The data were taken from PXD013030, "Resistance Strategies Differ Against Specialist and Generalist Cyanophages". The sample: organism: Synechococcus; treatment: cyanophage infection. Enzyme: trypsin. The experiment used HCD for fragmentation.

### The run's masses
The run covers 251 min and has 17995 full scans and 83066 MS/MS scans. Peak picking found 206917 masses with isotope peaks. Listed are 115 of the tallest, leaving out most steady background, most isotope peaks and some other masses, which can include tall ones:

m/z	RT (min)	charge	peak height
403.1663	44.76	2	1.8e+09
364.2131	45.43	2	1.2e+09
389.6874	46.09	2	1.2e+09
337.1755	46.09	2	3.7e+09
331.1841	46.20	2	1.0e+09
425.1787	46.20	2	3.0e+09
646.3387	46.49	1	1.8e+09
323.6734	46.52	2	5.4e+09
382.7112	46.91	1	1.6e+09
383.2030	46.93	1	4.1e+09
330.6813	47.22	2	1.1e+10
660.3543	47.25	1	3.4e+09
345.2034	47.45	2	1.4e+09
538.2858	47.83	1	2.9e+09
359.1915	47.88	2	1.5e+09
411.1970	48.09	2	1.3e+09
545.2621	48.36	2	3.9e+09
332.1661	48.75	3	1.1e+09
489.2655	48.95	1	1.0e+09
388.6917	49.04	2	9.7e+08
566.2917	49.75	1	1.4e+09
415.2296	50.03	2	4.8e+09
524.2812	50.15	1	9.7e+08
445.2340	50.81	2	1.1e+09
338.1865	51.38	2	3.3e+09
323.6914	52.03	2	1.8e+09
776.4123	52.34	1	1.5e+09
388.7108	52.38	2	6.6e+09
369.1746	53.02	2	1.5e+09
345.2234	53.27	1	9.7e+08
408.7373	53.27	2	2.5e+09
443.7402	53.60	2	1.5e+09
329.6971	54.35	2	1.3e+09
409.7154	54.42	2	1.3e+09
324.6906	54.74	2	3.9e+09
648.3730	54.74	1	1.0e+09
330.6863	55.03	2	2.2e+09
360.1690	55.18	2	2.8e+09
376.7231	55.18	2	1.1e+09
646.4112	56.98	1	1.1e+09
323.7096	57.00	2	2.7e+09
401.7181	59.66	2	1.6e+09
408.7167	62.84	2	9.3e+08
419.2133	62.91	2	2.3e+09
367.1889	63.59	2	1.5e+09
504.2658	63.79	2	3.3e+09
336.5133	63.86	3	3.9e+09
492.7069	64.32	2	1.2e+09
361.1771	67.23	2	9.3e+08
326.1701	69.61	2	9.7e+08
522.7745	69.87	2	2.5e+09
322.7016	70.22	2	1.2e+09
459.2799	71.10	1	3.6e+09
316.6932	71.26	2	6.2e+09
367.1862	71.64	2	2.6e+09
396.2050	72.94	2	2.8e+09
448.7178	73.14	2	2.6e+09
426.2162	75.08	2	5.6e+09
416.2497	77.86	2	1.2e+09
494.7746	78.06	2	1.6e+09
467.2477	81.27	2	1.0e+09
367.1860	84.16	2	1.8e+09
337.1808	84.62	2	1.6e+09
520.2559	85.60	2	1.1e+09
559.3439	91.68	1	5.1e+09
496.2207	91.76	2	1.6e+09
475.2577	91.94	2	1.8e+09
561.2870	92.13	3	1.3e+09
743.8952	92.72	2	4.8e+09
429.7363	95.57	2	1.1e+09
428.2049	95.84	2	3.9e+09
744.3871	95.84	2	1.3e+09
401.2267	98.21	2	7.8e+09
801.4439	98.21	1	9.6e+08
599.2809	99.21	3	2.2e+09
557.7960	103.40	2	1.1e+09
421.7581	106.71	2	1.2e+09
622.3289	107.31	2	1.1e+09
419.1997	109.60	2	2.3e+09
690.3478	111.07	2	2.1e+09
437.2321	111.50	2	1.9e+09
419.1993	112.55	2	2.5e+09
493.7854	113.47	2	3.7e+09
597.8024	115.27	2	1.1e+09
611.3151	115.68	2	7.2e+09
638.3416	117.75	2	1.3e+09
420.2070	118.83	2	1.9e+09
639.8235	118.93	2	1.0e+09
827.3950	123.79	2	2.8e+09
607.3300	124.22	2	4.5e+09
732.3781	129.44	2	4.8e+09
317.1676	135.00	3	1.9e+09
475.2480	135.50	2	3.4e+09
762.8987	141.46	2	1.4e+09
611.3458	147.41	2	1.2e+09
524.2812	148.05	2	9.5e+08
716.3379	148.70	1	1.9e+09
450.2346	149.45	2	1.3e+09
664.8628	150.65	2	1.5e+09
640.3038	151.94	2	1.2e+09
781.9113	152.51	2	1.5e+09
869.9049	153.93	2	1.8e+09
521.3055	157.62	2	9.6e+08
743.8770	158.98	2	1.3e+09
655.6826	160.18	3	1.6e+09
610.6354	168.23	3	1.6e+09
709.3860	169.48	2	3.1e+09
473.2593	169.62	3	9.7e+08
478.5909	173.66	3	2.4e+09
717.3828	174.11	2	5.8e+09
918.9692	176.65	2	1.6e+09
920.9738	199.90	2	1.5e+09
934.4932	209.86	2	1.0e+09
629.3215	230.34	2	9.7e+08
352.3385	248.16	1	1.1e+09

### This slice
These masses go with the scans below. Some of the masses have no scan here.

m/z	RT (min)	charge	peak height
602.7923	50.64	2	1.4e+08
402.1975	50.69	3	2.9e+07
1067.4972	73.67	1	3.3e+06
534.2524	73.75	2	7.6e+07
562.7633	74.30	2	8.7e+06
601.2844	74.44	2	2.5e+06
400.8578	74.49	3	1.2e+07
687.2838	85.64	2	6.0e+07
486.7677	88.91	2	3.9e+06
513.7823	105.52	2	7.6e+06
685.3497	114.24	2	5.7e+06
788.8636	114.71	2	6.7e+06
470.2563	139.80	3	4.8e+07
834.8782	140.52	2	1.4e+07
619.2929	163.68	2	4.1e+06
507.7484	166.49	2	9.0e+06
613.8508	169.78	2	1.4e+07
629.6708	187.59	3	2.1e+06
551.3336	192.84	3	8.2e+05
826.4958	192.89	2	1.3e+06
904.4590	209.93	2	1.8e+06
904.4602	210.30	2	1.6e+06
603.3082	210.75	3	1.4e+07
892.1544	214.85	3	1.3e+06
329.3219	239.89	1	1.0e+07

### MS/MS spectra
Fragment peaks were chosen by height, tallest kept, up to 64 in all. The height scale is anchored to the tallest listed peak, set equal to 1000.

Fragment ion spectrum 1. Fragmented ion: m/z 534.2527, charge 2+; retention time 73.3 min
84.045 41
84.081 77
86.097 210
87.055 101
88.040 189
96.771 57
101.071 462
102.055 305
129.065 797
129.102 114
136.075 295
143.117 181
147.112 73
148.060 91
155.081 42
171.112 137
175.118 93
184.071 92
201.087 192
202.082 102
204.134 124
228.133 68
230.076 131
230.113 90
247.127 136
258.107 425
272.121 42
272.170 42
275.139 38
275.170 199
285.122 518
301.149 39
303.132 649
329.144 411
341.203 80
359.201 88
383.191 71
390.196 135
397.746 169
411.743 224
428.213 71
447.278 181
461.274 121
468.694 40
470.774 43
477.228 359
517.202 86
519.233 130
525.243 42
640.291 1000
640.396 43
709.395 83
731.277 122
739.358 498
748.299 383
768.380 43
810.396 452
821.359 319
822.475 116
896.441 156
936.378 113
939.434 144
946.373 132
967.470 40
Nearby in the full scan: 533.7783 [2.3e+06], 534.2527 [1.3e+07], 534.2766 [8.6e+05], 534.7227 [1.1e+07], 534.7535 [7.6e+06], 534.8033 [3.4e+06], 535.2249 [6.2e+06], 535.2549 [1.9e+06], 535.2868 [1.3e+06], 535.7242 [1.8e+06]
Candidate: GAEAVYSDAGK - confident
Matched peaks:
84.045 41 <immonium E-H2O>
84.081 77 <immonium K-NH3>
86.097 210 <?>
87.055 101 <?>
88.040 189 <immonium D>
96.771 57 <?>
101.071 462 <a_2>
102.055 305 <immonium E>
129.065 797 <b_2>
129.102 114 <y_1-H2O>
136.075 295 <immonium Y>
143.117 181 <int. AV-CO>
147.112 73 <y_1>
148.060 91 <?>
155.081 42 <?>
171.112 137 <int. AV>
175.118 93 <?>
184.071 92 <?>
201.087 192 <int. AE>
202.082 102 <?>
204.134 124 <y_2>
228.133 68 <?>
230.076 131 <?>
230.113 90 <a_3>
247.127 136 <?>
258.107 425 <b_3>
272.121 42 <int. AEA>
272.170 42 <?>
275.139 38 <?>
275.170 199 <y_3>
285.122 518 <?>
301.149 39 <a_4>
303.132 649 <?>
329.144 411 <b_4>
341.203 80 <?>
359.201 88 <?>
383.191 71 <?>
390.196 135 <y_4>
397.746 169 <?>
411.743 224 <?>
428.213 71 <b_5>
447.278 181 <?>
461.274 121 <?>
468.694 40 <?>
470.774 43 <?>
477.228 359 <y_5>
517.202 86 <?>
519.233 130 <?>
525.243 42 <prec-H2O^2+>
640.291 1000 <y_6>
640.396 43 <?>
709.395 83 <?>
731.277 122 <?>
739.358 498 <y_7>
748.299 383 <?>
768.380 43 <?>
810.396 452 <y_8>
821.359 319 <?>
822.475 116 <?>
896.441 156 <?>
936.378 113 <?>
939.434 144 <y_9>
946.373 132 <?>
967.470 40 <?>

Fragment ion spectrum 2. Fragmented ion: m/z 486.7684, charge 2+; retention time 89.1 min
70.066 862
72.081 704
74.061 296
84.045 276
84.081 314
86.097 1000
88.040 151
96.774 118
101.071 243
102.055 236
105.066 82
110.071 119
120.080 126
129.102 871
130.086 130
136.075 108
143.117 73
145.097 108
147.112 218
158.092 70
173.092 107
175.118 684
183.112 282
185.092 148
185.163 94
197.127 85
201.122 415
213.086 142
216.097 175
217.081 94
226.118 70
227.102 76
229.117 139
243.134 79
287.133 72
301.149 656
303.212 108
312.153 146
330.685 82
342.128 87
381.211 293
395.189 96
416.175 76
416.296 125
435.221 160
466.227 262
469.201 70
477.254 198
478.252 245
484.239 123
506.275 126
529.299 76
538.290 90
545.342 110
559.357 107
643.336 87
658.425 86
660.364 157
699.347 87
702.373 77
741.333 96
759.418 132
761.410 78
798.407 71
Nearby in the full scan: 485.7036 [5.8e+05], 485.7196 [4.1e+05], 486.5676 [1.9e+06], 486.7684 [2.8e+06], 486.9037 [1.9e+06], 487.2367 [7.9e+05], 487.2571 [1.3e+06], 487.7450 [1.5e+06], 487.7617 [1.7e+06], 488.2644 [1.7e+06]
Candidate: no reliable match

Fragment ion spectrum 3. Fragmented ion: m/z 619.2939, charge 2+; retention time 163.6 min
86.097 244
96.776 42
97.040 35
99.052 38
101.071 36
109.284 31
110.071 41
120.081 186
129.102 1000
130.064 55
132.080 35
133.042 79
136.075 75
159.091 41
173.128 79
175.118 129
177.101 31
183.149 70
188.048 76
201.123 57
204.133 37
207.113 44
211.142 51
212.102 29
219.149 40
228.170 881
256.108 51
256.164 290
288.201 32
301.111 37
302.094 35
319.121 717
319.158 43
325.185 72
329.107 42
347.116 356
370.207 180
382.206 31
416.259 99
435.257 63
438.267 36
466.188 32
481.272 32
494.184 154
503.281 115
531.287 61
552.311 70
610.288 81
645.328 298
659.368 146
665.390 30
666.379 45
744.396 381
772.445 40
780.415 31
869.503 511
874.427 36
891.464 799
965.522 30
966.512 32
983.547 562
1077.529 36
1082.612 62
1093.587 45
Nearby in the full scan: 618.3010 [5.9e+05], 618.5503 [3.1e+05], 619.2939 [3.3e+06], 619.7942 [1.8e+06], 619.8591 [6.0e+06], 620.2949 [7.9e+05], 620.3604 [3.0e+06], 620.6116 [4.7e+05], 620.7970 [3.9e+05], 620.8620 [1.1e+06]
Candidate: C(+57.02)WFVNDQIR - confident
Matched peaks:
86.097 244 <immonium L/I>
96.776 42 <?>
97.040 35 <?>
99.052 38 <?>
101.071 36 <immonium Q>
109.284 31 <?>
110.071 41 <?>
120.081 186 <immonium F>
129.102 1000 <?>
130.064 55 <?>
132.080 35 <?>
133.042 79 <a_1>
136.075 75 <?>
159.091 41 <immonium W>
173.128 79 <?>
175.118 129 <y_1>
177.101 31 <?>
183.149 70 <?>
188.048 76 <?>
201.123 57 <?>
204.133 37 <?>
207.113 44 <?>
211.142 51 <?>
212.102 29 <?>
219.149 40 <?>
228.170 881 <?>
256.108 51 <?>
256.164 290 <?>
288.201 32 <y_2>
301.111 37 <?>
302.094 35 <?>
319.121 717 <a_2>
319.158 43 <?>
325.185 72 <?>
329.107 42 <b_2-H2O>
347.116 356 <b_2>
370.207 180 <?>
382.206 31 <?>
416.259 99 <y_3>
435.257 63 <?>
438.267 36 <?>
466.188 32 <a_3>
481.272 32 <?>
494.184 154 <b_3>
503.281 115 <?>
531.287 61 <y_4>
552.311 70 <?>
610.288 81 <prec-H2O^2+>
645.328 298 <y_5>
659.368 146 <?>
665.390 30 <?>
666.379 45 <?>
744.396 381 <y_6>
772.445 40 <?>
780.415 31 <?>
869.503 511 <?>
874.427 36 <?>
891.464 799 <y_7>
965.522 30 <?>
966.512 32 <?>
983.547 562 <?>
1077.529 36 <?>
1082.612 62 <?>
1093.587 45 <?>

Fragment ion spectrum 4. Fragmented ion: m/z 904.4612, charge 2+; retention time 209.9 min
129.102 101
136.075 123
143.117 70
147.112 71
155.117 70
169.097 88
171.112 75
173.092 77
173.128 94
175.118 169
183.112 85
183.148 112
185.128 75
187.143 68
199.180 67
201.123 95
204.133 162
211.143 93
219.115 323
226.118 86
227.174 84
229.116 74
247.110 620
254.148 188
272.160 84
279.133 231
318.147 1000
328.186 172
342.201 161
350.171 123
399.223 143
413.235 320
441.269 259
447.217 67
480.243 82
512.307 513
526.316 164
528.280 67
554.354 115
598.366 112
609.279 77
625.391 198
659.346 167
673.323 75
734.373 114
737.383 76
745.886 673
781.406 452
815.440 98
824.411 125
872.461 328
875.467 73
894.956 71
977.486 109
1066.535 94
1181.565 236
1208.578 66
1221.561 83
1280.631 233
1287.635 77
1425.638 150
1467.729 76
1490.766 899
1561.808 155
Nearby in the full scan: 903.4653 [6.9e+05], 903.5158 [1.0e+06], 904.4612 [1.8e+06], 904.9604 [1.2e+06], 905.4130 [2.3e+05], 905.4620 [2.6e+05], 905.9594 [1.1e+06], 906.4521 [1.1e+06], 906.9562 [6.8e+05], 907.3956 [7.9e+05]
Candidate: not identified

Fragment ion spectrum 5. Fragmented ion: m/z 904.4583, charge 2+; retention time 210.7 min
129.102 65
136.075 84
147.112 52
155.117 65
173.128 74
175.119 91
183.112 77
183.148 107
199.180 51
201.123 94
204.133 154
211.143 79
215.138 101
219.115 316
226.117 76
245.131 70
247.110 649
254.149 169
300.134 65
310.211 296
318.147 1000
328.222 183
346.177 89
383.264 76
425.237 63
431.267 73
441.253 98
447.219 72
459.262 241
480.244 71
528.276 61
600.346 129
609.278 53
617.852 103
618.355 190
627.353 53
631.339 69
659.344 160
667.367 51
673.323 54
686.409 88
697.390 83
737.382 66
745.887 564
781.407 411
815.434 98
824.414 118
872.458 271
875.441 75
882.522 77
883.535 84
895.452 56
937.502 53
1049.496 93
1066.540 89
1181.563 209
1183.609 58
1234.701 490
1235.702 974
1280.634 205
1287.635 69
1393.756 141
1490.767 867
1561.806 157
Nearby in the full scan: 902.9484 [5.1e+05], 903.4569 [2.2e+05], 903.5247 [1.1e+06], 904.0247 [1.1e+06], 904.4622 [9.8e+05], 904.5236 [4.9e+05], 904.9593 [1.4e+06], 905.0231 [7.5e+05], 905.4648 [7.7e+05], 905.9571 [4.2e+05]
Candidate: unidentified

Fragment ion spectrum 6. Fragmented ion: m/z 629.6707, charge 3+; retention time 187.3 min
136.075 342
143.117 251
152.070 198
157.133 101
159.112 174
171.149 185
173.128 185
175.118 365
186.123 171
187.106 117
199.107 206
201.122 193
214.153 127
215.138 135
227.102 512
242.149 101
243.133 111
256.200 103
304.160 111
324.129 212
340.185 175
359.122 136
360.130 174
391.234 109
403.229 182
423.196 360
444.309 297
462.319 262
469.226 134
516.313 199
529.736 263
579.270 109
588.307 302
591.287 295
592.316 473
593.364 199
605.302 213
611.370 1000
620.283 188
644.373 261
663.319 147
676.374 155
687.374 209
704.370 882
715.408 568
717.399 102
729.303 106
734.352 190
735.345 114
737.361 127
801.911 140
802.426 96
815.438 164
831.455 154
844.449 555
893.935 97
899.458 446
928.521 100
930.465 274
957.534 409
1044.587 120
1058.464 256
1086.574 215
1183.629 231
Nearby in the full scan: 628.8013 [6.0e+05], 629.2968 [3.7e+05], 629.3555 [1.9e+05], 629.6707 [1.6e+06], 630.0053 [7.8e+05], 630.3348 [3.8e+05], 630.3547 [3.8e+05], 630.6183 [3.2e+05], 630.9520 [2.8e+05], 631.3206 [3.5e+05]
Candidate: GHEVPALPELEAQIVER - confident
Matched peaks:
136.075 342 <?>
143.117 251 <?>
152.070 198 <?>
157.133 101 <?>
159.112 174 <?>
171.149 185 <?>
173.128 185 <?>
175.118 365 <y_1>
186.123 171 <?>
187.106 117 <?>
199.107 206 <?>
201.122 193 <?>
214.153 127 <?>
215.138 135 <?>
227.102 512 <?>
242.149 101 <?>
243.133 111 <?>
256.200 103 <?>
304.160 111 <y_2>
324.129 212 <b_3>
340.185 175 <int. LPE>
359.122 136 <?>
360.130 174 <?>
391.234 109 <?>
403.229 182 <y_3>
423.196 360 <b_4>
444.309 297 <?>
462.319 262 <?>
469.226 134 <int. PELE>
516.313 199 <y_4>
529.736 263 <?>
579.270 109 <?>
588.307 302 <?>
591.287 295 <b_6>
592.316 473 <y_10^2+>
593.364 199 <?>
605.302 213 <?>
611.370 1000 <?>
620.283 188 <?>
644.373 261 <y_5>
663.319 147 <?>
676.374 155 <a_7>
687.374 209 <?>
704.370 882 <b_7>
715.408 568 <y_6>
717.399 102 <?>
729.303 106 <?>
734.352 190 <?>
735.345 114 <?>
737.361 127 <?>
801.911 140 <?>
802.426 96 <?>
815.438 164 <?>
831.455 154 <?>
844.449 555 <y_7>
893.935 97 <?>
899.458 446 <?>
928.521 100 <?>
930.465 274 <b_9>
957.534 409 <y_8>
1044.587 120 <?>
1058.464 256 <?>
1086.574 215 <y_9>
1183.629 231 <y_10>

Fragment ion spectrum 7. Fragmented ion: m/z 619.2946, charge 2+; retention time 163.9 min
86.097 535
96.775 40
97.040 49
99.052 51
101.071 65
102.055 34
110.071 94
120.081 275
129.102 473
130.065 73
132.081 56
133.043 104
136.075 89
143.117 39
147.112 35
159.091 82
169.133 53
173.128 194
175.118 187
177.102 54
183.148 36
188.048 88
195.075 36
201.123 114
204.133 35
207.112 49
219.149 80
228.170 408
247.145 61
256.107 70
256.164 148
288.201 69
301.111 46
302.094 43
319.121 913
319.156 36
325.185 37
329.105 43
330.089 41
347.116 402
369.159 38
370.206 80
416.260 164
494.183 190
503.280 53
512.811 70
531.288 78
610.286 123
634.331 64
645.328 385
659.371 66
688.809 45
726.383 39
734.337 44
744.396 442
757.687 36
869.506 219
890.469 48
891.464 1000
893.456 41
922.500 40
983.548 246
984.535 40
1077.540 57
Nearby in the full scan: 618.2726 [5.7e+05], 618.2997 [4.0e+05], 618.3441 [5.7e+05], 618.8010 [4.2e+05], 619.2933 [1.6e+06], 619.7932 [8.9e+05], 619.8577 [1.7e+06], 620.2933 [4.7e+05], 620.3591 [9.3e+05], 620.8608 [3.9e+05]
Same precursor as scan 3 and at about the same time. The peaks in common include scan 3's b_3, y_1, y_2, y_3, y_4, y_5, y_6 and y_7.
Candidate: C(+57.02)WFVNDQIR - confident
Matched peaks:
86.097 535 <immonium L/I>
96.775 40 <?>
97.040 49 <?>
99.052 51 <?>
101.071 65 <immonium Q>
102.055 34 <?>
110.071 94 <?>
120.081 275 <immonium F>
129.102 473 <?>
130.065 73 <?>
132.081 56 <?>
133.043 104 <a_1>
136.075 89 <?>
143.117 39 <?>
147.112 35 <?>
159.091 82 <immonium W>
169.133 53 <?>
173.128 194 <?>
175.118 187 <y_1>
177.102 54 <?>
183.148 36 <?>
188.048 88 <?>
195.075 36 <?>
201.123 114 <?>
204.133 35 <?>
207.112 49 <?>
219.149 80 <int. FV-CO>
228.170 408 <?>
247.145 61 <int. FV>
256.107 70 <?>
256.164 148 <?>
288.201 69 <y_2>
301.111 46 <?>
302.094 43 <?>
319.121 913 <a_2>
319.156 36 <?>
325.185 37 <?>
329.105 43 <b_2-H2O>
330.089 41 <?>
347.116 402 <b_2>
369.159 38 <?>
370.206 80 <?>
416.260 164 <y_3>
494.183 190 <b_3>
503.280 53 <?>
512.811 70 <?>
531.288 78 <y_4>
610.286 123 <prec-H2O^2+>
634.331 64 <?>
645.328 385 <y_5>
659.371 66 <?>
688.809 45 <?>
726.383 39 <y_6-H2O>
734.337 44 <?>
744.396 442 <y_6>
757.687 36 <?>
869.506 219 <?>
890.469 48 <?>
891.464 1000 <y_7>
893.456 41 <?>
922.500 40 <?>
983.548 246 <?>
984.535 40 <?>
1077.540 57 <y_8>

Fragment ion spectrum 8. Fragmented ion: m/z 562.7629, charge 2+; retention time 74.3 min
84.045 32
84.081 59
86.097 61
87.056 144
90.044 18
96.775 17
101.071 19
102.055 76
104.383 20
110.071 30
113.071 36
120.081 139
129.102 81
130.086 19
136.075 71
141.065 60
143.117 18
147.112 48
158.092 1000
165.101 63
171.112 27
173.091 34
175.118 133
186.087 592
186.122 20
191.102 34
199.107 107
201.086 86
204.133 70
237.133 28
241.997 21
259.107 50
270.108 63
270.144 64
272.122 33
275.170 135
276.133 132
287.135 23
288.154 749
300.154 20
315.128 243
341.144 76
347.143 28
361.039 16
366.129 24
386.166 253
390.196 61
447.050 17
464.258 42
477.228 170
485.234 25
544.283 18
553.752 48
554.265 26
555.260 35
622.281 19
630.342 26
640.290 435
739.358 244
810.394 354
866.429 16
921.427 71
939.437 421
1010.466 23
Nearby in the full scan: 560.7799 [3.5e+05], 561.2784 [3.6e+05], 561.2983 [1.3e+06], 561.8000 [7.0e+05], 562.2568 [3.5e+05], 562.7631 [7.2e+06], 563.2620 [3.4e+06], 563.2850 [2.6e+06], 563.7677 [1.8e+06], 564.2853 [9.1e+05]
Relative to scan 1, the neutral mass is about 57.02 Da heavier. The peaks in common include that scan's y_2, y_3, y_4, y_5, y_6, y_7, y_8 and y_9. Moved by the same mass: that scan's b_2 to 186.087, b_3 to 315.128, b_4 to 386.166, b_5 to 485.234.
Candidate: (+57.02)-GAEAVYSDAGK - probable
Matched peaks:
84.045 32 <immonium E-H2O>
84.081 59 <immonium K-NH3>
86.097 61 <?>
87.056 144 <a_1>
90.044 18 <?>
96.775 17 <?>
101.071 19 <?>
102.055 76 <immonium E>
104.383 20 <?>
110.071 30 <?>
113.071 36 <?>
120.081 139 <?>
129.102 81 <y_1-H2O>
130.086 19 <y_1-NH3>
136.075 71 <immonium Y>
141.065 60 <?>
143.117 18 <int. AV-CO>
147.112 48 <y_1>
158.092 1000 <a_2>
165.101 63 <?>
171.112 27 <int. AV>
173.091 34 <int. AE-CO>
175.118 133 <?>
186.087 592 <b_2>
186.122 20 <y_2-H2O>
191.102 34 <?>
199.107 107 <?>
201.086 86 <int. AE>
204.133 70 <y_2>
237.133 28 <?>
241.997 21 <?>
259.107 50 <?>
270.108 63 <?>
270.144 64 <?>
272.122 33 <int. AEA>
275.170 135 <y_3>
276.133 132 <?>
287.135 23 <a_3>
288.154 749 <?>
300.154 20 <int. EAV>
315.128 243 <b_3>
341.144 76 <?>
347.143 28 <?>
361.039 16 <?>
366.129 24 <int. YSD>
386.166 253 <b_4>
390.196 61 <y_4>
447.050 17 <?>
464.258 42 <?>
477.228 170 <y_5>
485.234 25 <b_5>
544.283 18 <?>
553.752 48 <prec-H2O^2+>
554.265 26 <?>
555.260 35 <?>
622.281 19 <y_6-H2O>
630.342 26 <?>
640.290 435 <y_6>
739.358 244 <y_7>
810.394 354 <y_8>
866.429 16 <?>
921.427 71 <y_9-H2O>
939.437 421 <y_9>
1010.466 23 <y_10>

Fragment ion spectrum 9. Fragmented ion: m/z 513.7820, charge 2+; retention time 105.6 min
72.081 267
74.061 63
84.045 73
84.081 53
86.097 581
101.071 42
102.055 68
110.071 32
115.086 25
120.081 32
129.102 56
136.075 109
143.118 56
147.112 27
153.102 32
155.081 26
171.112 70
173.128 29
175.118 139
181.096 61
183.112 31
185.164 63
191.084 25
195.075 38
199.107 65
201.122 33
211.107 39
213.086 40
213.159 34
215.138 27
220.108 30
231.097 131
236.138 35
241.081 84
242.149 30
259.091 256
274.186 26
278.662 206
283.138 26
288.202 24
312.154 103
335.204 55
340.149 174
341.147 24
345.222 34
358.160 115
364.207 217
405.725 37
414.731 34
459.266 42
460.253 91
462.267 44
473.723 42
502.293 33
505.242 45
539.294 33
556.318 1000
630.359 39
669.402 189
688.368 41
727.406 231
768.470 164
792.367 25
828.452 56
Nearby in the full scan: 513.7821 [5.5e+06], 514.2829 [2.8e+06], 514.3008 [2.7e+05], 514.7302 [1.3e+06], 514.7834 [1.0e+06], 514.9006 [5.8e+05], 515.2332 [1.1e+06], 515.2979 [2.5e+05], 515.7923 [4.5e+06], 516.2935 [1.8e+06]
Candidate: Q(+0.98)EVLPNAVR - confident
Matched peaks:
72.081 267 <immonium V>
74.061 63 <?>
84.045 73 <immonium E-H2O>
84.081 53 <?>
86.097 581 <immonium L/I>
101.071 42 <?>
102.055 68 <a_1>
110.071 32 <?>
115.086 25 <?>
120.081 32 <?>
129.102 56 <?>
136.075 109 <?>
143.118 56 <int. AV-CO>
147.112 27 <?>
153.102 32 <?>
155.081 26 <?>
171.112 70 <int. AV>
173.128 29 <?>
175.118 139 <y_1>
181.096 61 <?>
183.112 31 <?>
185.164 63 <int. VL-CO>
191.084 25 <?>
195.075 38 <?>
199.107 65 <?>
201.122 33 <?>
211.107 39 <?>
213.086 40 <?>
213.159 34 <int. VL>
215.138 27 <?>
220.108 30 <?>
231.097 131 <a_2>
236.138 35 <?>
241.081 84 <b_2-H2O>
242.149 30 <?>
259.091 256 <b_2>
274.186 26 <y_2>
278.662 206 <y_5^2+>
283.138 26 <int. PNA>
288.202 24 <?>
312.154 103 <?>
335.204 55 <y_6^2+>
340.149 174 <b_3-H2O>
341.147 24 <?>
345.222 34 <y_3>
358.160 115 <b_3>
364.207 217 <?>
405.725 37 <?>
414.731 34 <?>
459.266 42 <y_4>
460.253 91 <?>
462.267 44 <?>
473.723 42 <?>
502.293 33 <?>
505.242 45 <?>
539.294 33 <y_5-NH3>
556.318 1000 <y_5>
630.359 39 <?>
669.402 189 <y_6>
688.368 41 <?>
727.406 231 <?>
768.470 164 <y_7>
792.367 25 <?>
828.452 56 <?>

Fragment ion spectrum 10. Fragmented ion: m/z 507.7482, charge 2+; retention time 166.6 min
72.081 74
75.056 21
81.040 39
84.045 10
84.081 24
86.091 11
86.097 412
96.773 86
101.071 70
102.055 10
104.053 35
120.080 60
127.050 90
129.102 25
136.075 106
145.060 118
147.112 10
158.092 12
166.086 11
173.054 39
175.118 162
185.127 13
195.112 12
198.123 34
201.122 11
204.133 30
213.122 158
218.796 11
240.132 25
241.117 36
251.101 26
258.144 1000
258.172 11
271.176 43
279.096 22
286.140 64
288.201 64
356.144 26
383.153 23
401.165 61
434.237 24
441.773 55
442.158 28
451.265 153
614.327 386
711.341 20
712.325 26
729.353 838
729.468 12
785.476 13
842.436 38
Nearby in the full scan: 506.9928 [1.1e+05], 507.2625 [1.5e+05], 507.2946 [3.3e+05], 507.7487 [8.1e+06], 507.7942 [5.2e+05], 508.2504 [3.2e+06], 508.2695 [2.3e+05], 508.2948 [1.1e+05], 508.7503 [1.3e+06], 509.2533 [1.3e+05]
Candidate: (+57.02)-DLDYYLR - likely or D(+57.02)LDYYLR - unlikely
Matched peaks for the leading candidate:
72.081 74 <?>
75.056 21 <?>
81.040 39 <?>
84.045 10 <?>
84.081 24 <?>
86.091 11 <?>
86.097 412 <immonium L/I>
96.773 86 <?>
101.071 70 <?>
102.055 10 <?>
104.053 35 <?>
120.080 60 <?>
127.050 90 <?>
129.102 25 <?>
136.075 106 <immonium Y>
145.060 118 <a_1>
147.112 10 <?>
158.092 12 <y_1-NH3>
166.086 11 <?>
173.054 39 <b_1>
175.118 162 <y_1>
185.127 13 <?>
195.112 12 <?>
198.123 34 <?>
201.122 11 <?>
204.133 30 <?>
213.122 158 <?>
218.796 11 <?>
240.132 25 <?>
241.117 36 <?>
251.101 26 <int. DY-CO>
258.144 1000 <a_2>
258.172 11 <?>
271.176 43 <y_2-NH3>
279.096 22 <int. DY>
286.140 64 <b_2>
288.201 64 <y_2>
356.144 26 <?>
383.153 23 <b_3-H2O>
401.165 61 <b_3>
434.237 24 <y_3-NH3>
441.773 55 <?>
442.158 28 <int. DYY>
451.265 153 <y_3>
614.327 386 <y_4>
711.341 20 <y_5-H2O>
712.325 26 <y_5-NH3>
729.353 838 <y_5>
729.468 12 <?>
785.476 13 <?>
842.436 38 <y_6>

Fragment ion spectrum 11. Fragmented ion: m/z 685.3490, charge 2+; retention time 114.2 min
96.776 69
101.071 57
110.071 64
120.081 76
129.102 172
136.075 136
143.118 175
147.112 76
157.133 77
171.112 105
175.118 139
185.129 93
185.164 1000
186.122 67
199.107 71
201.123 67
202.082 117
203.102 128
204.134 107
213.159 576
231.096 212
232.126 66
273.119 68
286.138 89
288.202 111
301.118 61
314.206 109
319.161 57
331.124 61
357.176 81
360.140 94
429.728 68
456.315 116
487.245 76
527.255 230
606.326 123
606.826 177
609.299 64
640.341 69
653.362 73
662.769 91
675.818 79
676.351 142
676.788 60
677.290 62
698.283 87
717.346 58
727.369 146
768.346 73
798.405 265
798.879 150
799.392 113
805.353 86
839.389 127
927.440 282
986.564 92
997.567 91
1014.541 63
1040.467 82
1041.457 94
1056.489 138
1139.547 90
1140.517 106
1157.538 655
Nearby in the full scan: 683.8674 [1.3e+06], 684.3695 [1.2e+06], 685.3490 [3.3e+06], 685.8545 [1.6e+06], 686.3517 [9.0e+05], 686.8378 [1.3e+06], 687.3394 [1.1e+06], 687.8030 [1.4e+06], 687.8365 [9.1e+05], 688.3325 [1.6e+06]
Candidate: IVTEEASLHASNV - confident
Matched peaks:
96.776 69 <?>
101.071 57 <?>
110.071 64 <immonium H>
120.081 76 <?>
129.102 172 <?>
136.075 136 <?>
143.118 175 <?>
147.112 76 <?>
157.133 77 <?>
171.112 105 <?>
175.118 139 <?>
185.129 93 <?>
185.164 1000 <a_2>
186.122 67 <?>
199.107 71 <?>
201.123 67 <int. VT>
202.082 117 <int. SN>
203.102 128 <int. TE-CO>
204.134 107 <?>
213.159 576 <b_2>
231.096 212 <int. TE>
232.126 66 <y_2>
273.119 68 <int. ASN>
286.138 89 <?>
288.202 111 <?>
301.118 61 <?>
314.206 109 <b_3>
319.161 57 <y_3>
331.124 61 <?>
357.176 81 <?>
360.140 94 <int. TEE>
429.728 68 <?>
456.315 116 <?>
487.245 76 <?>
527.255 230 <y_5>
606.326 123 <?>
606.826 177 <?>
609.299 64 <?>
640.341 69 <y_6>
653.362 73 <?>
662.769 91 <?>
675.818 79 <?>
676.351 142 <?>
676.788 60 <?>
677.290 62 <?>
698.283 87 <?>
717.346 58 <?>
727.369 146 <y_7>
768.346 73 <?>
798.405 265 <y_8>
798.879 150 <?>
799.392 113 <?>
805.353 86 <?>
839.389 127 <?>
927.440 282 <y_9>
986.564 92 <?>
997.567 91 <?>
1014.541 63 <?>
1040.467 82 <?>
1041.457 94 <?>
1056.489 138 <y_10>
1139.547 90 <?>
1140.517 106 <y_11-NH3>
1157.538 655 <y_11>

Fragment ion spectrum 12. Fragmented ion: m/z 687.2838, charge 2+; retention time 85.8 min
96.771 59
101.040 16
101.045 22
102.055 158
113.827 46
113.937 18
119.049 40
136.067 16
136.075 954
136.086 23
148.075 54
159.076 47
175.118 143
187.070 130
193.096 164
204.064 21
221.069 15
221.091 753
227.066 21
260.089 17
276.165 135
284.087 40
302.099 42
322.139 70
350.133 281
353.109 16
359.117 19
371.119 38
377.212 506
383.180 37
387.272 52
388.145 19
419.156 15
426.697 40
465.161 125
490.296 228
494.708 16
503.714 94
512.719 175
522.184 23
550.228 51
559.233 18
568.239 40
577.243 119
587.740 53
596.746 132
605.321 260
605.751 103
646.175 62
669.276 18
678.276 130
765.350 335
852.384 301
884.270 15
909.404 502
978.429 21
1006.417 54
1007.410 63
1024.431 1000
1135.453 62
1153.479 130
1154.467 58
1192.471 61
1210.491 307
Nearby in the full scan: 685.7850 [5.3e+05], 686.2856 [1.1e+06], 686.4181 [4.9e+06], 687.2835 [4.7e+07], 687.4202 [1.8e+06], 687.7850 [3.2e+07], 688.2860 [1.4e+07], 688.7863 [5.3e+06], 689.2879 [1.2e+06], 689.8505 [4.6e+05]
Candidate: YGEDGSC(+57.02)DITTR - confident
Matched peaks:
96.771 59 <?>
101.040 16 <?>
101.045 22 <?>
102.055 158 <immonium E>
113.827 46 <?>
113.937 18 <?>
119.049 40 <?>
136.067 16 <?>
136.075 954 <immonium Y>
136.086 23 <?>
148.075 54 <?>
159.076 47 <int. GE-CO>
175.118 143 <y_1>
187.070 130 <int. GE>
193.096 164 <a_2>
204.064 21 <?>
221.069 15 <?>
221.091 753 <b_2>
227.066 21 <?>
260.089 17 <?>
276.165 135 <y_2>
284.087 40 <int. GED-H2O>
302.099 42 <int. GED>
322.139 70 <a_3>
350.133 281 <b_3>
353.109 16 <?>
359.117 19 <int. GEDG>
371.119 38 <?>
377.212 506 <y_3>
383.180 37 <y_6^2+>
387.272 52 <?>
388.145 19 <?>
419.156 15 <?>
426.697 40 <y_7^2+>
465.161 125 <b_4>
490.296 228 <y_4>
494.708 16 <?>
503.714 94 <y_9-H2O^2+>
512.719 175 <y_9^2+>
522.184 23 <b_5>
550.228 51 <?>
559.233 18 <?>
568.239 40 <y_10-H2O^2+>
577.243 119 <y_10^2+>
587.740 53 <?>
596.746 132 <y_11-H2O^2+>
605.321 260 <y_5>
605.751 103 <y_11^2+>
646.175 62 <?>
669.276 18 <?>
678.276 130 <prec-H2O^2+>
765.350 335 <y_6>
852.384 301 <y_7>
884.270 15 <b_8>
909.404 502 <y_8>
978.429 21 <?>
1006.417 54 <y_9-H2O>
1007.410 63 <y_9-NH3>
1024.431 1000 <y_9>
1135.453 62 <y_10-H2O>
1153.479 130 <y_10>
1154.467 58 <?>
1192.471 61 <?>
1210.491 307 <y_11>

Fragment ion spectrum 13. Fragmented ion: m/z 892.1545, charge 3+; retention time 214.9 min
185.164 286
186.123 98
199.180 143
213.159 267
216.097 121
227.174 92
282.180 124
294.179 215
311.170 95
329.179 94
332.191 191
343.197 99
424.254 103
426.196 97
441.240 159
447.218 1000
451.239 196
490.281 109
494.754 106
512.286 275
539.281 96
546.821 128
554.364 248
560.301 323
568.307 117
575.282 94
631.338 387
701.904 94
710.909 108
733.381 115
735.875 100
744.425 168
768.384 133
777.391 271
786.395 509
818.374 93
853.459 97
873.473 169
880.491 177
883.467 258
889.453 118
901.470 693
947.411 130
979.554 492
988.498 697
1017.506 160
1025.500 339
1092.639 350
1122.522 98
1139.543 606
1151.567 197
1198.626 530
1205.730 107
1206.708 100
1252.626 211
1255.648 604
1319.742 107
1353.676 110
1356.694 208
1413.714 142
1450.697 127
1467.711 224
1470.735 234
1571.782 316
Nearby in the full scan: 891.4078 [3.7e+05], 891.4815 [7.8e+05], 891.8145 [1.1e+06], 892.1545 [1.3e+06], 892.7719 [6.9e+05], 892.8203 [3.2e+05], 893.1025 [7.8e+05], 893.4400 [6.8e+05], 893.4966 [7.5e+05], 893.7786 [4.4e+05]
Candidate: IKKALPDGGVIINTLNGDQNVAFFK via the M+2 peak - possible or IKKALPDGGVIIN(+0.98)TLNGDQNVAFFK via the M+1 peak - unlikely
Matched peaks for the leading candidate:
185.164 286 <?>
186.123 98 <?>
199.180 143 <?>
213.159 267 <?>
216.097 121 <?>
227.174 92 <?>
282.180 124 <?>
294.179 215 <y_2>
311.170 95 <?>
329.179 94 <?>
332.191 191 <?>
343.197 99 <?>
424.254 103 <?>
426.196 97 <?>
441.240 159 <?>
447.218 1000 <?>
451.239 196 <?>
490.281 109 <?>
494.754 106 <?>
512.286 275 <y_4>
539.281 96 <?>
546.821 128 <?>
554.364 248 <?>
560.301 323 <?>
568.307 117 <?>
575.282 94 <?>
631.338 387 <?>
701.904 94 <?>
710.909 108 <?>
733.381 115 <?>
735.875 100 <?>
744.425 168 <?>
768.384 133 <?>
777.391 271 <?>
786.395 509 <?>
818.374 93 <?>
853.459 97 <y_7>
873.473 169 <?>
880.491 177 <?>
883.467 258 <?>
889.453 118 <?>
901.470 693 <?>
947.411 130 <?>
979.554 492 <?>
988.498 697 <?>
1017.506 160 <?>
1025.500 339 <y_9>
1092.639 350 <?>
1122.522 98 <y_10-NH3>
1139.543 606 <y_10>
1151.567 197 <?>
1198.626 530 <?>
1205.730 107 <?>
1206.708 100 <?>
1252.626 211 <y_11>
1255.648 604 <?>
1319.742 107 <?>
1353.676 110 <y_12>
1356.694 208 <?>
1413.714 142 <?>
1450.697 127 <y_13-NH3>
1467.711 224 <y_13>
1470.735 234 <?>
1571.782 316 <?>

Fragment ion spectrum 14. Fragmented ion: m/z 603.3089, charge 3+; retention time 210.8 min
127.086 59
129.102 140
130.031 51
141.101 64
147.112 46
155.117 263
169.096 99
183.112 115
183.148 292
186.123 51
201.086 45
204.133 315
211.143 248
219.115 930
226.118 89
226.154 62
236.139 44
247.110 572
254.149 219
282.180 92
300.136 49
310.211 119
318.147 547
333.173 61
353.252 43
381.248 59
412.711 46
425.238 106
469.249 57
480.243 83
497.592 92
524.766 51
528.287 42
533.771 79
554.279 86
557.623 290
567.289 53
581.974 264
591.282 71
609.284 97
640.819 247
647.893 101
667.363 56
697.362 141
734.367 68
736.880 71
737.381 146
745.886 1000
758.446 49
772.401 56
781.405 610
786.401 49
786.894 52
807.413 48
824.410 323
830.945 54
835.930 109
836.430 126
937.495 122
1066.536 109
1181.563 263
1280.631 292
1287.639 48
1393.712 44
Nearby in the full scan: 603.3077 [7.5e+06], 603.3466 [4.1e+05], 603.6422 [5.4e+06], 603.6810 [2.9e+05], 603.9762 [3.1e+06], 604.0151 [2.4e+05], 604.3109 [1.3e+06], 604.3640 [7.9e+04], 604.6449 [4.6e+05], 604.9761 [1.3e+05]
Candidate: no reliable match

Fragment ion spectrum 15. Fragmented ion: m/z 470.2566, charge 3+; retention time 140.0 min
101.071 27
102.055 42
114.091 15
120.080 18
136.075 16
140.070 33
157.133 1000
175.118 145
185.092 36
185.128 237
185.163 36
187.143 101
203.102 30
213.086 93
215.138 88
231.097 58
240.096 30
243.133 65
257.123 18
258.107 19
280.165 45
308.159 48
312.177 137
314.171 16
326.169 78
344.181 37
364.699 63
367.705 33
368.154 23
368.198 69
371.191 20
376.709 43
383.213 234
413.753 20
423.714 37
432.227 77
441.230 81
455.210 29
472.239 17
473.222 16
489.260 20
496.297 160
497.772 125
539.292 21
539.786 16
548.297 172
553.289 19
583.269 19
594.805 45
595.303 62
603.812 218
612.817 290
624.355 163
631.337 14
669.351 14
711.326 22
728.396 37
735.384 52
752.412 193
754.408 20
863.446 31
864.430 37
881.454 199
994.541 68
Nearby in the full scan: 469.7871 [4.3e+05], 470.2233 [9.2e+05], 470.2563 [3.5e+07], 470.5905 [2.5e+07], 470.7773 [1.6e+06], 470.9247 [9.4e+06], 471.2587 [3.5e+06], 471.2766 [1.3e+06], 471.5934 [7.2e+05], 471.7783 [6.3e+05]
Candidate: no reliable match

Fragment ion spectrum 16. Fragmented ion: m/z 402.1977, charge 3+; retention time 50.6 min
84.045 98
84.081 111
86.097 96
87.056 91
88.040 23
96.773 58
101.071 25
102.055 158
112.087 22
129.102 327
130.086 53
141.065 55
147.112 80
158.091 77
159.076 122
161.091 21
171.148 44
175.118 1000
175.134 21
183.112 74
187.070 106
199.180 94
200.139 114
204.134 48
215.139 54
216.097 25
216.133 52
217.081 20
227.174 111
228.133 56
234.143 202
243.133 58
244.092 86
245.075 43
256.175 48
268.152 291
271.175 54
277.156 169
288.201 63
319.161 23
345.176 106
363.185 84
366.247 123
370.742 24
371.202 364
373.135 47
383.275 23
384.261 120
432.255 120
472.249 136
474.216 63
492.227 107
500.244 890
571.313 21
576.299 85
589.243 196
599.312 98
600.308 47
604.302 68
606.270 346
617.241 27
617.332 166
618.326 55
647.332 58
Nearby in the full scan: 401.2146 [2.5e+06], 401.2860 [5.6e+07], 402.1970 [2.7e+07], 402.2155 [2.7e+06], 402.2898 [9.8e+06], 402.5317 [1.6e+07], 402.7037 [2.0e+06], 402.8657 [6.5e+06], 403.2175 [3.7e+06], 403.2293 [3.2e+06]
Candidate: RVDEVNEESK - confident
Matched peaks:
84.045 98 <immonium E-H2O>
84.081 111 <immonium K-NH3>
86.097 96 <?>
87.056 91 <immonium N>
88.040 23 <immonium D>
96.773 58 <?>
101.071 25 <?>
102.055 158 <immonium E>
112.087 22 <immonium R-NH3>
129.102 327 <y_1-H2O>
130.086 53 <y_1-NH3>
141.065 55 <?>
147.112 80 <y_1>
158.091 77 <?>
159.076 122 <?>
161.091 21 <?>
171.148 44 <?>
175.118 1000 <?>
175.134 21 <?>
183.112 74 <?>
187.070 106 <?>
199.180 94 <?>
200.139 114 <?>
204.134 48 <?>
215.139 54 <?>
216.097 25 <?>
216.133 52 <y_2-H2O>
217.081 20 <?>
227.174 111 <?>
228.133 56 <?>
234.143 202 <y_2>
243.133 58 <?>
244.092 86 <?>
245.075 43 <?>
256.175 48 <b_2>
268.152 291 <?>
271.175 54 <?>
277.156 169 <?>
288.201 63 <?>
319.161 23 <?>
345.176 106 <y_3-H2O>
363.185 84 <y_3>
366.247 123 <?>
370.742 24 <?>
371.202 364 <b_3>
373.135 47 <int. NEE>
383.275 23 <?>
384.261 120 <?>
432.255 120 <?>
472.249 136 <a_4>
474.216 63 <y_4-H2O>
492.227 107 <y_4>
500.244 890 <b_4>
571.313 21 <a_5>
576.299 85 <?>
589.243 196 <y_5-NH3>
599.312 98 <b_5>
600.308 47 <?>
604.302 68 <?>
606.270 346 <y_5>
617.241 27 <?>
617.332 166 <?>
618.326 55 <?>
647.332 58 <?>

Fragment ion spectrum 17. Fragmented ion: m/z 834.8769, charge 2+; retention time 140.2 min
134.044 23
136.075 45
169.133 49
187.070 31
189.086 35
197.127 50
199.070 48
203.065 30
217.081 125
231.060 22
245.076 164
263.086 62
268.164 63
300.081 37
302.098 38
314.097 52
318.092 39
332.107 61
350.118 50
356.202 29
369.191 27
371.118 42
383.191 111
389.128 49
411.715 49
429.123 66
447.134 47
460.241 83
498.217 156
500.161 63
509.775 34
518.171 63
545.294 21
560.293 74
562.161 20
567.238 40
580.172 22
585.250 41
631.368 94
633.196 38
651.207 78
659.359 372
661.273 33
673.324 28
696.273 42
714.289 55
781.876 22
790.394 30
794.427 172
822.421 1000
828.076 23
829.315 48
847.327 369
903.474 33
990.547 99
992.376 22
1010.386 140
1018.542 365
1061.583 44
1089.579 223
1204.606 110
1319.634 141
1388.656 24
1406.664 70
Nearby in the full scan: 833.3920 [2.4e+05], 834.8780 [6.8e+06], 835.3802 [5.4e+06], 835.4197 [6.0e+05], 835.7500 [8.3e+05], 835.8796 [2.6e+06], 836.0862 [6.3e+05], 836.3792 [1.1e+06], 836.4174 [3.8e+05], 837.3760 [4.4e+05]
Candidate: RAQGFVYPVADDSED - confident
Matched peaks:
134.044 23 <y_1>
136.075 45 <immonium Y>
169.133 49 <int. PV-CO>
187.070 31 <int. AD>
189.086 35 <int. SE-CO>
197.127 50 <int. PV>
199.070 48 <int. SE-H2O>
203.065 30 <int. DS>
217.081 125 <int. SE>
231.060 22 <int. DD>
245.076 164 <y_2-H2O>
263.086 62 <y_2>
268.164 63 <int. PVA>
300.081 37 <int. DDS-H2O>
302.098 38 <int. ADD>
314.097 52 <?>
318.092 39 <int. DDS>
332.107 61 <y_3-H2O>
350.118 50 <y_3>
356.202 29 <b_3>
369.191 27 <?>
371.118 42 <?>
383.191 111 <int. PVAD>
389.128 49 <int. ADDS>
411.715 49 <b_7^2+>
429.123 66 <?>
447.134 47 <y_4-H2O>
460.241 83 <b_8^2+>
498.217 156 <int. PVADD>
500.161 63 <?>
509.775 34 <b_9^2+>
518.171 63 <?>
545.294 21 <b_10^2+>
560.293 74 <b_5>
562.161 20 <y_5-H2O>
567.238 40 <?>
580.172 22 <y_5>
585.250 41 <int. PVADDS>
631.368 94 <a_6>
633.196 38 <y_6-H2O>
651.207 78 <y_6>
659.359 372 <b_6>
661.273 33 <?>
673.324 28 <?>
696.273 42 <?>
714.289 55 <?>
781.876 22 <?>
790.394 30 <?>
794.427 172 <a_7>
822.421 1000 <b_7>
828.076 23 <?>
829.315 48 <y_8-H2O>
847.327 369 <y_8>
903.474 33 <?>
990.547 99 <a_9>
992.376 22 <y_9-H2O>
1010.386 140 <y_9>
1018.542 365 <b_9>
1061.583 44 <a_10>
1089.579 223 <b_10>
1204.606 110 <b_11>
1319.634 141 <b_12>
1388.656 24 <b_13-H2O>
1406.664 70 <b_13>

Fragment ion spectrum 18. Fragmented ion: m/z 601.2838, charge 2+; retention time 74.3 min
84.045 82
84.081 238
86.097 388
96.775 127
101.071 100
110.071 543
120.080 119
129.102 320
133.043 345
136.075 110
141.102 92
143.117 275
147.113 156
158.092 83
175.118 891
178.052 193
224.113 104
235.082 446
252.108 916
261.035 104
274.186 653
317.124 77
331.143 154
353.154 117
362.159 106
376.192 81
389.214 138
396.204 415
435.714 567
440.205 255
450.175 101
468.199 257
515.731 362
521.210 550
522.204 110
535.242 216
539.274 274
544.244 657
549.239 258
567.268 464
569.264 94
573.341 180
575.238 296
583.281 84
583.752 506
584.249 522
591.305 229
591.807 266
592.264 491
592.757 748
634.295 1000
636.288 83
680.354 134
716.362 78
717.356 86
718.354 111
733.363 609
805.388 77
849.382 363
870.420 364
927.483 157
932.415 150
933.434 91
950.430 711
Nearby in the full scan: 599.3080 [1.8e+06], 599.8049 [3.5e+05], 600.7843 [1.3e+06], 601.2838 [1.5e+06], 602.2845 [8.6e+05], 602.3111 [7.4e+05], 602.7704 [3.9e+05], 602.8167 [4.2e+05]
Candidate: LGC(+57.02)HVIAC(+57.02)DR via the M+1 peak - confident
Matched peaks:
84.045 82 <?>
84.081 238 <?>
86.097 388 <immonium L/I>
96.775 127 <?>
101.071 100 <?>
110.071 543 <immonium H>
120.080 119 <?>
129.102 320 <?>
133.043 345 <immonium C(cam)>
136.075 110 <?>
141.102 92 <?>
143.117 275 <a_2>
147.113 156 <?>
158.092 83 <y_1-NH3>
175.118 891 <y_1>
178.052 193 <?>
224.113 104 <?>
235.082 446 <?>
252.108 916 <?>
261.035 104 <?>
274.186 653 <?>
317.124 77 <?>
331.143 154 <b_3>
353.154 117 <?>
362.159 106 <?>
376.192 81 <?>
389.214 138 <?>
396.204 415 <?>
435.714 567 <y_7^2+>
440.205 255 <a_4>
450.175 101 <y_3>
468.199 257 <b_4>
515.731 362 <y_8^2+>
521.210 550 <y_4>
522.204 110 <?>
535.242 216 <?>
539.274 274 <a_5>
544.244 657 <y_9^2+>
549.239 258 <?>
567.268 464 <b_5>
569.264 94 <?>
573.341 180 <?>
575.238 296 <?>
583.281 84 <?>
583.752 506 <?>
584.249 522 <?>
591.305 229 <?>
591.807 266 <?>
592.264 491 <prec-NH3^2+>
592.757 748 <?>
634.295 1000 <y_5>
636.288 83 <?>
680.354 134 <b_6>
716.362 78 <?>
717.356 86 <?>
718.354 111 <?>
733.363 609 <y_6>
805.388 77 <?>
849.382 363 <?>
870.420 364 <y_7>
927.483 157 <?>
932.415 150 <?>
933.434 91 <?>
950.430 711 <?>

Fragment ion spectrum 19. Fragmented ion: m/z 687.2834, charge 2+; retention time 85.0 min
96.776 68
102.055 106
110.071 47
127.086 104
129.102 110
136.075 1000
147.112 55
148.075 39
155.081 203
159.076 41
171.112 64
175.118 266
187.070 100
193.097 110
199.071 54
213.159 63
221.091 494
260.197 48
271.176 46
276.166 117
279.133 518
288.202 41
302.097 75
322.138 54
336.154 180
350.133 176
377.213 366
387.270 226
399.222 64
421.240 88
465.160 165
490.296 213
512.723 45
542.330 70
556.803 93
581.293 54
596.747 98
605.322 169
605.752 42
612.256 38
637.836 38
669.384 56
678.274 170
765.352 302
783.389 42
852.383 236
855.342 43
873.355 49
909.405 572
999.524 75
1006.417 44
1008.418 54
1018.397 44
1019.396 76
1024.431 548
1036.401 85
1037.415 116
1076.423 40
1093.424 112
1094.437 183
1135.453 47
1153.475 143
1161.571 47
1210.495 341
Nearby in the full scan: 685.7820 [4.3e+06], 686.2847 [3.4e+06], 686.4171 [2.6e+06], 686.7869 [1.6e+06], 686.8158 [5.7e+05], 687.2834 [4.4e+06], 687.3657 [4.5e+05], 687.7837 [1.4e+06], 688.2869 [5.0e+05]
Same precursor as scan 12. The peaks in common include scan 12's y_6, y_7, y_8, y_9, y_9^2+, y_10, y_11 and y_11^2+.
Candidate: YGEDGSC(+57.02)DITTR - confident
Matched peaks:
96.776 68 <?>
102.055 106 <immonium E>
110.071 47 <?>
127.086 104 <?>
129.102 110 <?>
136.075 1000 <immonium Y>
147.112 55 <?>
148.075 39 <?>
155.081 203 <?>
159.076 41 <int. GE-CO>
171.112 64 <?>
175.118 266 <y_1>
187.070 100 <int. GE>
193.097 110 <a_2>
199.071 54 <?>
213.159 63 <?>
221.091 494 <b_2>
260.197 48 <?>
271.176 46 <?>
276.166 117 <y_2>
279.133 518 <?>
288.202 41 <?>
302.097 75 <int. GED>
322.138 54 <a_3>
336.154 180 <?>
350.133 176 <b_3>
377.213 366 <y_3>
387.270 226 <?>
399.222 64 <?>
421.240 88 <?>
465.160 165 <b_4>
490.296 213 <y_4>
512.723 45 <y_9^2+>
542.330 70 <?>
556.803 93 <?>
581.293 54 <?>
596.747 98 <y_11-H2O^2+>
605.322 169 <y_5>
605.752 42 <y_11^2+>
612.256 38 <?>
637.836 38 <?>
669.384 56 <?>
678.274 170 <prec-H2O^2+>
765.352 302 <y_6>
783.389 42 <?>
852.383 236 <y_7>
855.342 43 <?>
873.355 49 <?>
909.405 572 <y_8>
999.524 75 <?>
1006.417 44 <y_9-H2O>
1008.418 54 <?>
1018.397 44 <?>
1019.396 76 <?>
1024.431 548 <y_9>
1036.401 85 <?>
1037.415 116 <?>
1076.423 40 <?>
1093.424 112 <?>
1094.437 183 <?>
1135.453 47 <y_10-H2O>
1153.475 143 <y_10>
1161.571 47 <?>
1210.495 341 <y_11>

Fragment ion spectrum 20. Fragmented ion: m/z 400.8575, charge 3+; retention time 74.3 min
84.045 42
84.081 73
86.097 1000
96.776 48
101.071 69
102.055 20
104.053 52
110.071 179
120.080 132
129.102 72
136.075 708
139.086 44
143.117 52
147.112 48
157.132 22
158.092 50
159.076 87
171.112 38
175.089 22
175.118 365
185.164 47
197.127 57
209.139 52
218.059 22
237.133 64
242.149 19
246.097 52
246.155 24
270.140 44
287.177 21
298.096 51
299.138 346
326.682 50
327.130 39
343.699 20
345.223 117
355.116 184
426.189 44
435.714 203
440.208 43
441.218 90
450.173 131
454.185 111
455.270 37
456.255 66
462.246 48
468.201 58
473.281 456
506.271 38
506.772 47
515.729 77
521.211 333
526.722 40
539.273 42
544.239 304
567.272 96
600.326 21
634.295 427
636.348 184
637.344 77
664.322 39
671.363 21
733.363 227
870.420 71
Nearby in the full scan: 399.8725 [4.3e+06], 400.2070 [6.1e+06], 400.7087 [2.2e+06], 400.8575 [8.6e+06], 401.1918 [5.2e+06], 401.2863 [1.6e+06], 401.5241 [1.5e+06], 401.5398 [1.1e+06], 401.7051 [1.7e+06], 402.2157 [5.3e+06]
Candidate: LGC(+57.02)HVIAC(+57.02)DR - probable or IGC(+57.02)HVIAC(+57.02)DR - unlikely
Matched peaks for the leading candidate:
84.045 42 <?>
84.081 73 <?>
86.097 1000 <immonium L/I>
96.776 48 <?>
101.071 69 <?>
102.055 20 <?>
104.053 52 <?>
110.071 179 <immonium H>
120.080 132 <?>
129.102 72 <?>
136.075 708 <?>
139.086 44 <?>
143.117 52 <a_2>
147.112 48 <?>
157.132 22 <?>
158.092 50 <y_1-NH3>
159.076 87 <?>
171.112 38 <b_2>
175.089 22 <?>
175.118 365 <y_1>
185.164 47 <?>
197.127 57 <?>
209.139 52 <int. HV-CO>
218.059 22 <int. GC(+57.02)>
237.133 64 <int. HV>
242.149 19 <?>
246.097 52 <?>
246.155 24 <?>
270.140 44 <?>
287.177 21 <?>
298.096 51 <int. C(+57.02)H>
299.138 346 <?>
326.682 50 <?>
327.130 39 <?>
343.699 20 <?>
345.223 117 <?>
355.116 184 <int. GC(+57.02)H>
426.189 44 <?>
435.714 203 <y_7^2+>
440.208 43 <a_4>
441.218 90 <?>
450.173 131 <y_3>
454.185 111 <int. GC(+57.02)HV>
455.270 37 <?>
456.255 66 <?>
462.246 48 <?>
468.201 58 <b_4>
473.281 456 <?>
506.271 38 <?>
506.772 47 <?>
515.729 77 <y_8^2+>
521.211 333 <y_4>
526.722 40 <?>
539.273 42 <a_5>
544.239 304 <y_9^2+>
567.272 96 <b_5>
600.326 21 <?>
634.295 427 <y_5>
636.348 184 <?>
637.344 77 <?>
664.322 39 <?>
671.363 21 <?>
733.363 227 <y_6>
870.420 71 <y_7>

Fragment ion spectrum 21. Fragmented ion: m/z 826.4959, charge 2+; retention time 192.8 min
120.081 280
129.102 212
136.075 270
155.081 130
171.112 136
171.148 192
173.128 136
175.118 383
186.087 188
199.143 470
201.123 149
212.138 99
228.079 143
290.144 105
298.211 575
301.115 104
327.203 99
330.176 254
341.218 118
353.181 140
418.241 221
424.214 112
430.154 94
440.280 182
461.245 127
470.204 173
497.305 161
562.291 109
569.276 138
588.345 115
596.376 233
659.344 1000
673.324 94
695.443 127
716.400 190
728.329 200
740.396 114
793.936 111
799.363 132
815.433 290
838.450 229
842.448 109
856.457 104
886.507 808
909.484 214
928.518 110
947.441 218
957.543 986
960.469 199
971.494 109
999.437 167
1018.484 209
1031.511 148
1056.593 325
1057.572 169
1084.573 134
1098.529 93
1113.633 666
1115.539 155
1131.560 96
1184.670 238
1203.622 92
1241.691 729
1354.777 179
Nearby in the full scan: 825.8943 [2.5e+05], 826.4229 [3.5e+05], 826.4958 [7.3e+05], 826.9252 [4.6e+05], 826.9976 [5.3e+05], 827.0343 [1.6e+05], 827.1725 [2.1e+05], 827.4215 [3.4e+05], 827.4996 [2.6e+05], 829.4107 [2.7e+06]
Candidate: VVVLGAGVAGLQAVAT(+27.99)AK - probable
Matched peaks:
120.081 280 <?>
129.102 212 <y_1-H2O>
136.075 270 <?>
155.081 130 <?>
171.112 136 <int. LG>
171.148 192 <a_2>
173.128 136 <?>
175.118 383 <?>
186.087 188 <int. GAG>
199.143 470 <b_2>
201.123 149 <y_2-NH3>
212.138 99 <?>
228.079 143 <?>
290.144 105 <?>
298.211 575 <b_3>
301.115 104 <?>
327.203 99 <?>
330.176 254 <?>
341.218 118 <int. VLGA>
353.181 140 <?>
418.241 221 <?>
424.214 112 <?>
430.154 94 <?>
440.280 182 <?>
461.245 127 <?>
470.204 173 <?>
497.305 161 <?>
562.291 109 <?>
569.276 138 <?>
588.345 115 <y_6>
596.376 233 <b_7>
659.344 1000 <?>
673.324 94 <?>
695.443 127 <b_8>
716.400 190 <y_7>
728.329 200 <?>
740.396 114 <?>
793.936 111 <?>
799.363 132 <?>
815.433 290 <?>
838.450 229 <?>
842.448 109 <?>
856.457 104 <?>
886.507 808 <y_9>
909.484 214 <?>
928.518 110 <?>
947.441 218 <?>
957.543 986 <y_10>
960.469 199 <?>
971.494 109 <?>
999.437 167 <?>
1018.484 209 <?>
1031.511 148 <?>
1056.593 325 <y_11>
1057.572 169 <?>
1084.573 134 <?>
1098.529 93 <?>
1113.633 666 <y_12>
1115.539 155 <?>
1131.560 96 <?>
1184.670 238 <y_13>
1203.622 92 <?>
1241.691 729 <y_14>
1354.777 179 <y_15>

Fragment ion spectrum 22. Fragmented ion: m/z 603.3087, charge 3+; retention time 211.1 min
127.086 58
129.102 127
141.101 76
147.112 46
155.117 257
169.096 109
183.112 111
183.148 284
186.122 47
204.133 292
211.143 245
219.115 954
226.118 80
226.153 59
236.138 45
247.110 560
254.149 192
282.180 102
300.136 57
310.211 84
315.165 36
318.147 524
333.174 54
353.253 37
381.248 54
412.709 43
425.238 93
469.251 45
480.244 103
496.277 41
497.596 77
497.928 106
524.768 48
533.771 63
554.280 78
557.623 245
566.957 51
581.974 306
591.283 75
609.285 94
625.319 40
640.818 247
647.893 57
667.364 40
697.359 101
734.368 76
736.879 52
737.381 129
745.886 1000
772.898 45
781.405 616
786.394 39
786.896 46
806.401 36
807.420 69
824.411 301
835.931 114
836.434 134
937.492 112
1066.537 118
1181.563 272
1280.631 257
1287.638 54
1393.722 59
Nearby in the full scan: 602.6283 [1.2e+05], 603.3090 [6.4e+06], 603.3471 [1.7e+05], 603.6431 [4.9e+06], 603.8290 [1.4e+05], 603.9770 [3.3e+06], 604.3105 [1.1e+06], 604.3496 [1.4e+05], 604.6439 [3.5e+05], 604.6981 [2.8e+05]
Candidate: none found

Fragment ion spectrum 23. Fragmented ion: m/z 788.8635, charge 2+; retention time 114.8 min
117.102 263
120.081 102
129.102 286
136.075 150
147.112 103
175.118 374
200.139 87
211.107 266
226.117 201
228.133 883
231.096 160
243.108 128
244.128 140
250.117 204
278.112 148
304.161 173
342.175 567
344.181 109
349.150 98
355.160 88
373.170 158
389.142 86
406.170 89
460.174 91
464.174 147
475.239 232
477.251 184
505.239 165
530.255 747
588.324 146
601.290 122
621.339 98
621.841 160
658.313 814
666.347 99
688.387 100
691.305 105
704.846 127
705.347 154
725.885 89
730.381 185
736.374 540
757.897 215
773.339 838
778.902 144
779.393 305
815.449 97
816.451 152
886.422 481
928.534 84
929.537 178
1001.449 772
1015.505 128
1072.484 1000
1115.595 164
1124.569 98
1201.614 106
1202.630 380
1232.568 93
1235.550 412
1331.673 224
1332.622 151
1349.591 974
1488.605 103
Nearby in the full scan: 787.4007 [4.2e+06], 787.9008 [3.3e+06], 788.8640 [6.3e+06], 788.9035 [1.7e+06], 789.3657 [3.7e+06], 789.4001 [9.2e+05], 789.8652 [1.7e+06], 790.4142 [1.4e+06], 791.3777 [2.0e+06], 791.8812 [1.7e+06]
Candidate: VQNYADIDGAPEER - confident
Matched peaks:
117.102 263 <?>
120.081 102 <?>
129.102 286 <?>
136.075 150 <immonium Y>
147.112 103 <?>
175.118 374 <y_1>
200.139 87 <a_2>
211.107 266 <b_2-NH3>
226.117 201 <int. GAP>
228.133 883 <b_2>
231.096 160 <?>
243.108 128 <int. QN>
244.128 140 <?>
250.117 204 <int. NY-CO>
278.112 148 <int. NY>
304.161 173 <y_2>
342.175 567 <b_3>
344.181 109 <?>
349.150 98 <int. NYA>
355.160 88 <int. GAPE>
373.170 158 <?>
389.142 86 <?>
406.170 89 <int. QNY>
460.174 91 <?>
464.174 147 <int. NYAD>
475.239 232 <?>
477.251 184 <?>
505.239 165 <b_4>
530.255 747 <y_4>
588.324 146 <?>
601.290 122 <y_5>
621.339 98 <?>
621.841 160 <?>
658.313 814 <y_6>
666.347 99 <?>
688.387 100 <?>
691.305 105 <b_6>
704.846 127 <?>
705.347 154 <?>
725.885 89 <?>
730.381 185 <?>
736.374 540 <?>
757.897 215 <?>
773.339 838 <y_7>
778.902 144 <?>
779.393 305 <?>
815.449 97 <?>
816.451 152 <?>
886.422 481 <y_8>
928.534 84 <?>
929.537 178 <?>
1001.449 772 <y_9>
1015.505 128 <?>
1072.484 1000 <y_10>
1115.595 164 <?>
1124.569 98 <?>
1201.614 106 <?>
1202.630 380 <?>
1232.568 93 <?>
1235.550 412 <y_11>
1331.673 224 <?>
1332.622 151 <?>
1349.591 974 <y_12>
1488.605 103 <?>

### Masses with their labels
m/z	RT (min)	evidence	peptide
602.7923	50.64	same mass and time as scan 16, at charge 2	RVDEVNEESK
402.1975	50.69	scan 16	RVDEVNEESK
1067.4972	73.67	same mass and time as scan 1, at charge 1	GAEAVYSDAGK
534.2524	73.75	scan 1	GAEAVYSDAGK
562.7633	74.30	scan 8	(+57.02)-GAEAVYSDAGK
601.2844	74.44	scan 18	LGC(+57.02)HVIAC(+57.02)DR via the M+1 peak
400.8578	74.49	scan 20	LGC(+57.02)HVIAC(+57.02)DR
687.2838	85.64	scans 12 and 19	YGEDGSC(+57.02)DITTR
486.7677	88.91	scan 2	no label
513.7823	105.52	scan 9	Q(+0.98)EVLPNAVR
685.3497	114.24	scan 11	IVTEEASLHASNV
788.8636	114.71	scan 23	VQNYADIDGAPEER
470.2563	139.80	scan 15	no label
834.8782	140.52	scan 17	RAQGFVYPVADDSED
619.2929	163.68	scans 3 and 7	C(+57.02)WFVNDQIR
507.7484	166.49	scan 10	(+57.02)-DLDYYLR (site uncertain)
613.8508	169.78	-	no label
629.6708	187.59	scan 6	GHEVPALPELEAQIVER
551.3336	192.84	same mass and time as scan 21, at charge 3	VVVLGAGVAGLQAVAT(+27.99)AK
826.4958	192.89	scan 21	VVVLGAGVAGLQAVAT(+27.99)AK
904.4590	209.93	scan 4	no label
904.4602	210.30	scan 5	no label
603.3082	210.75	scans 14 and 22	no label
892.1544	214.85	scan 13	IKKALPDGGVIINTLNGDQNVAFFK via the M+2 peak (uncertain)
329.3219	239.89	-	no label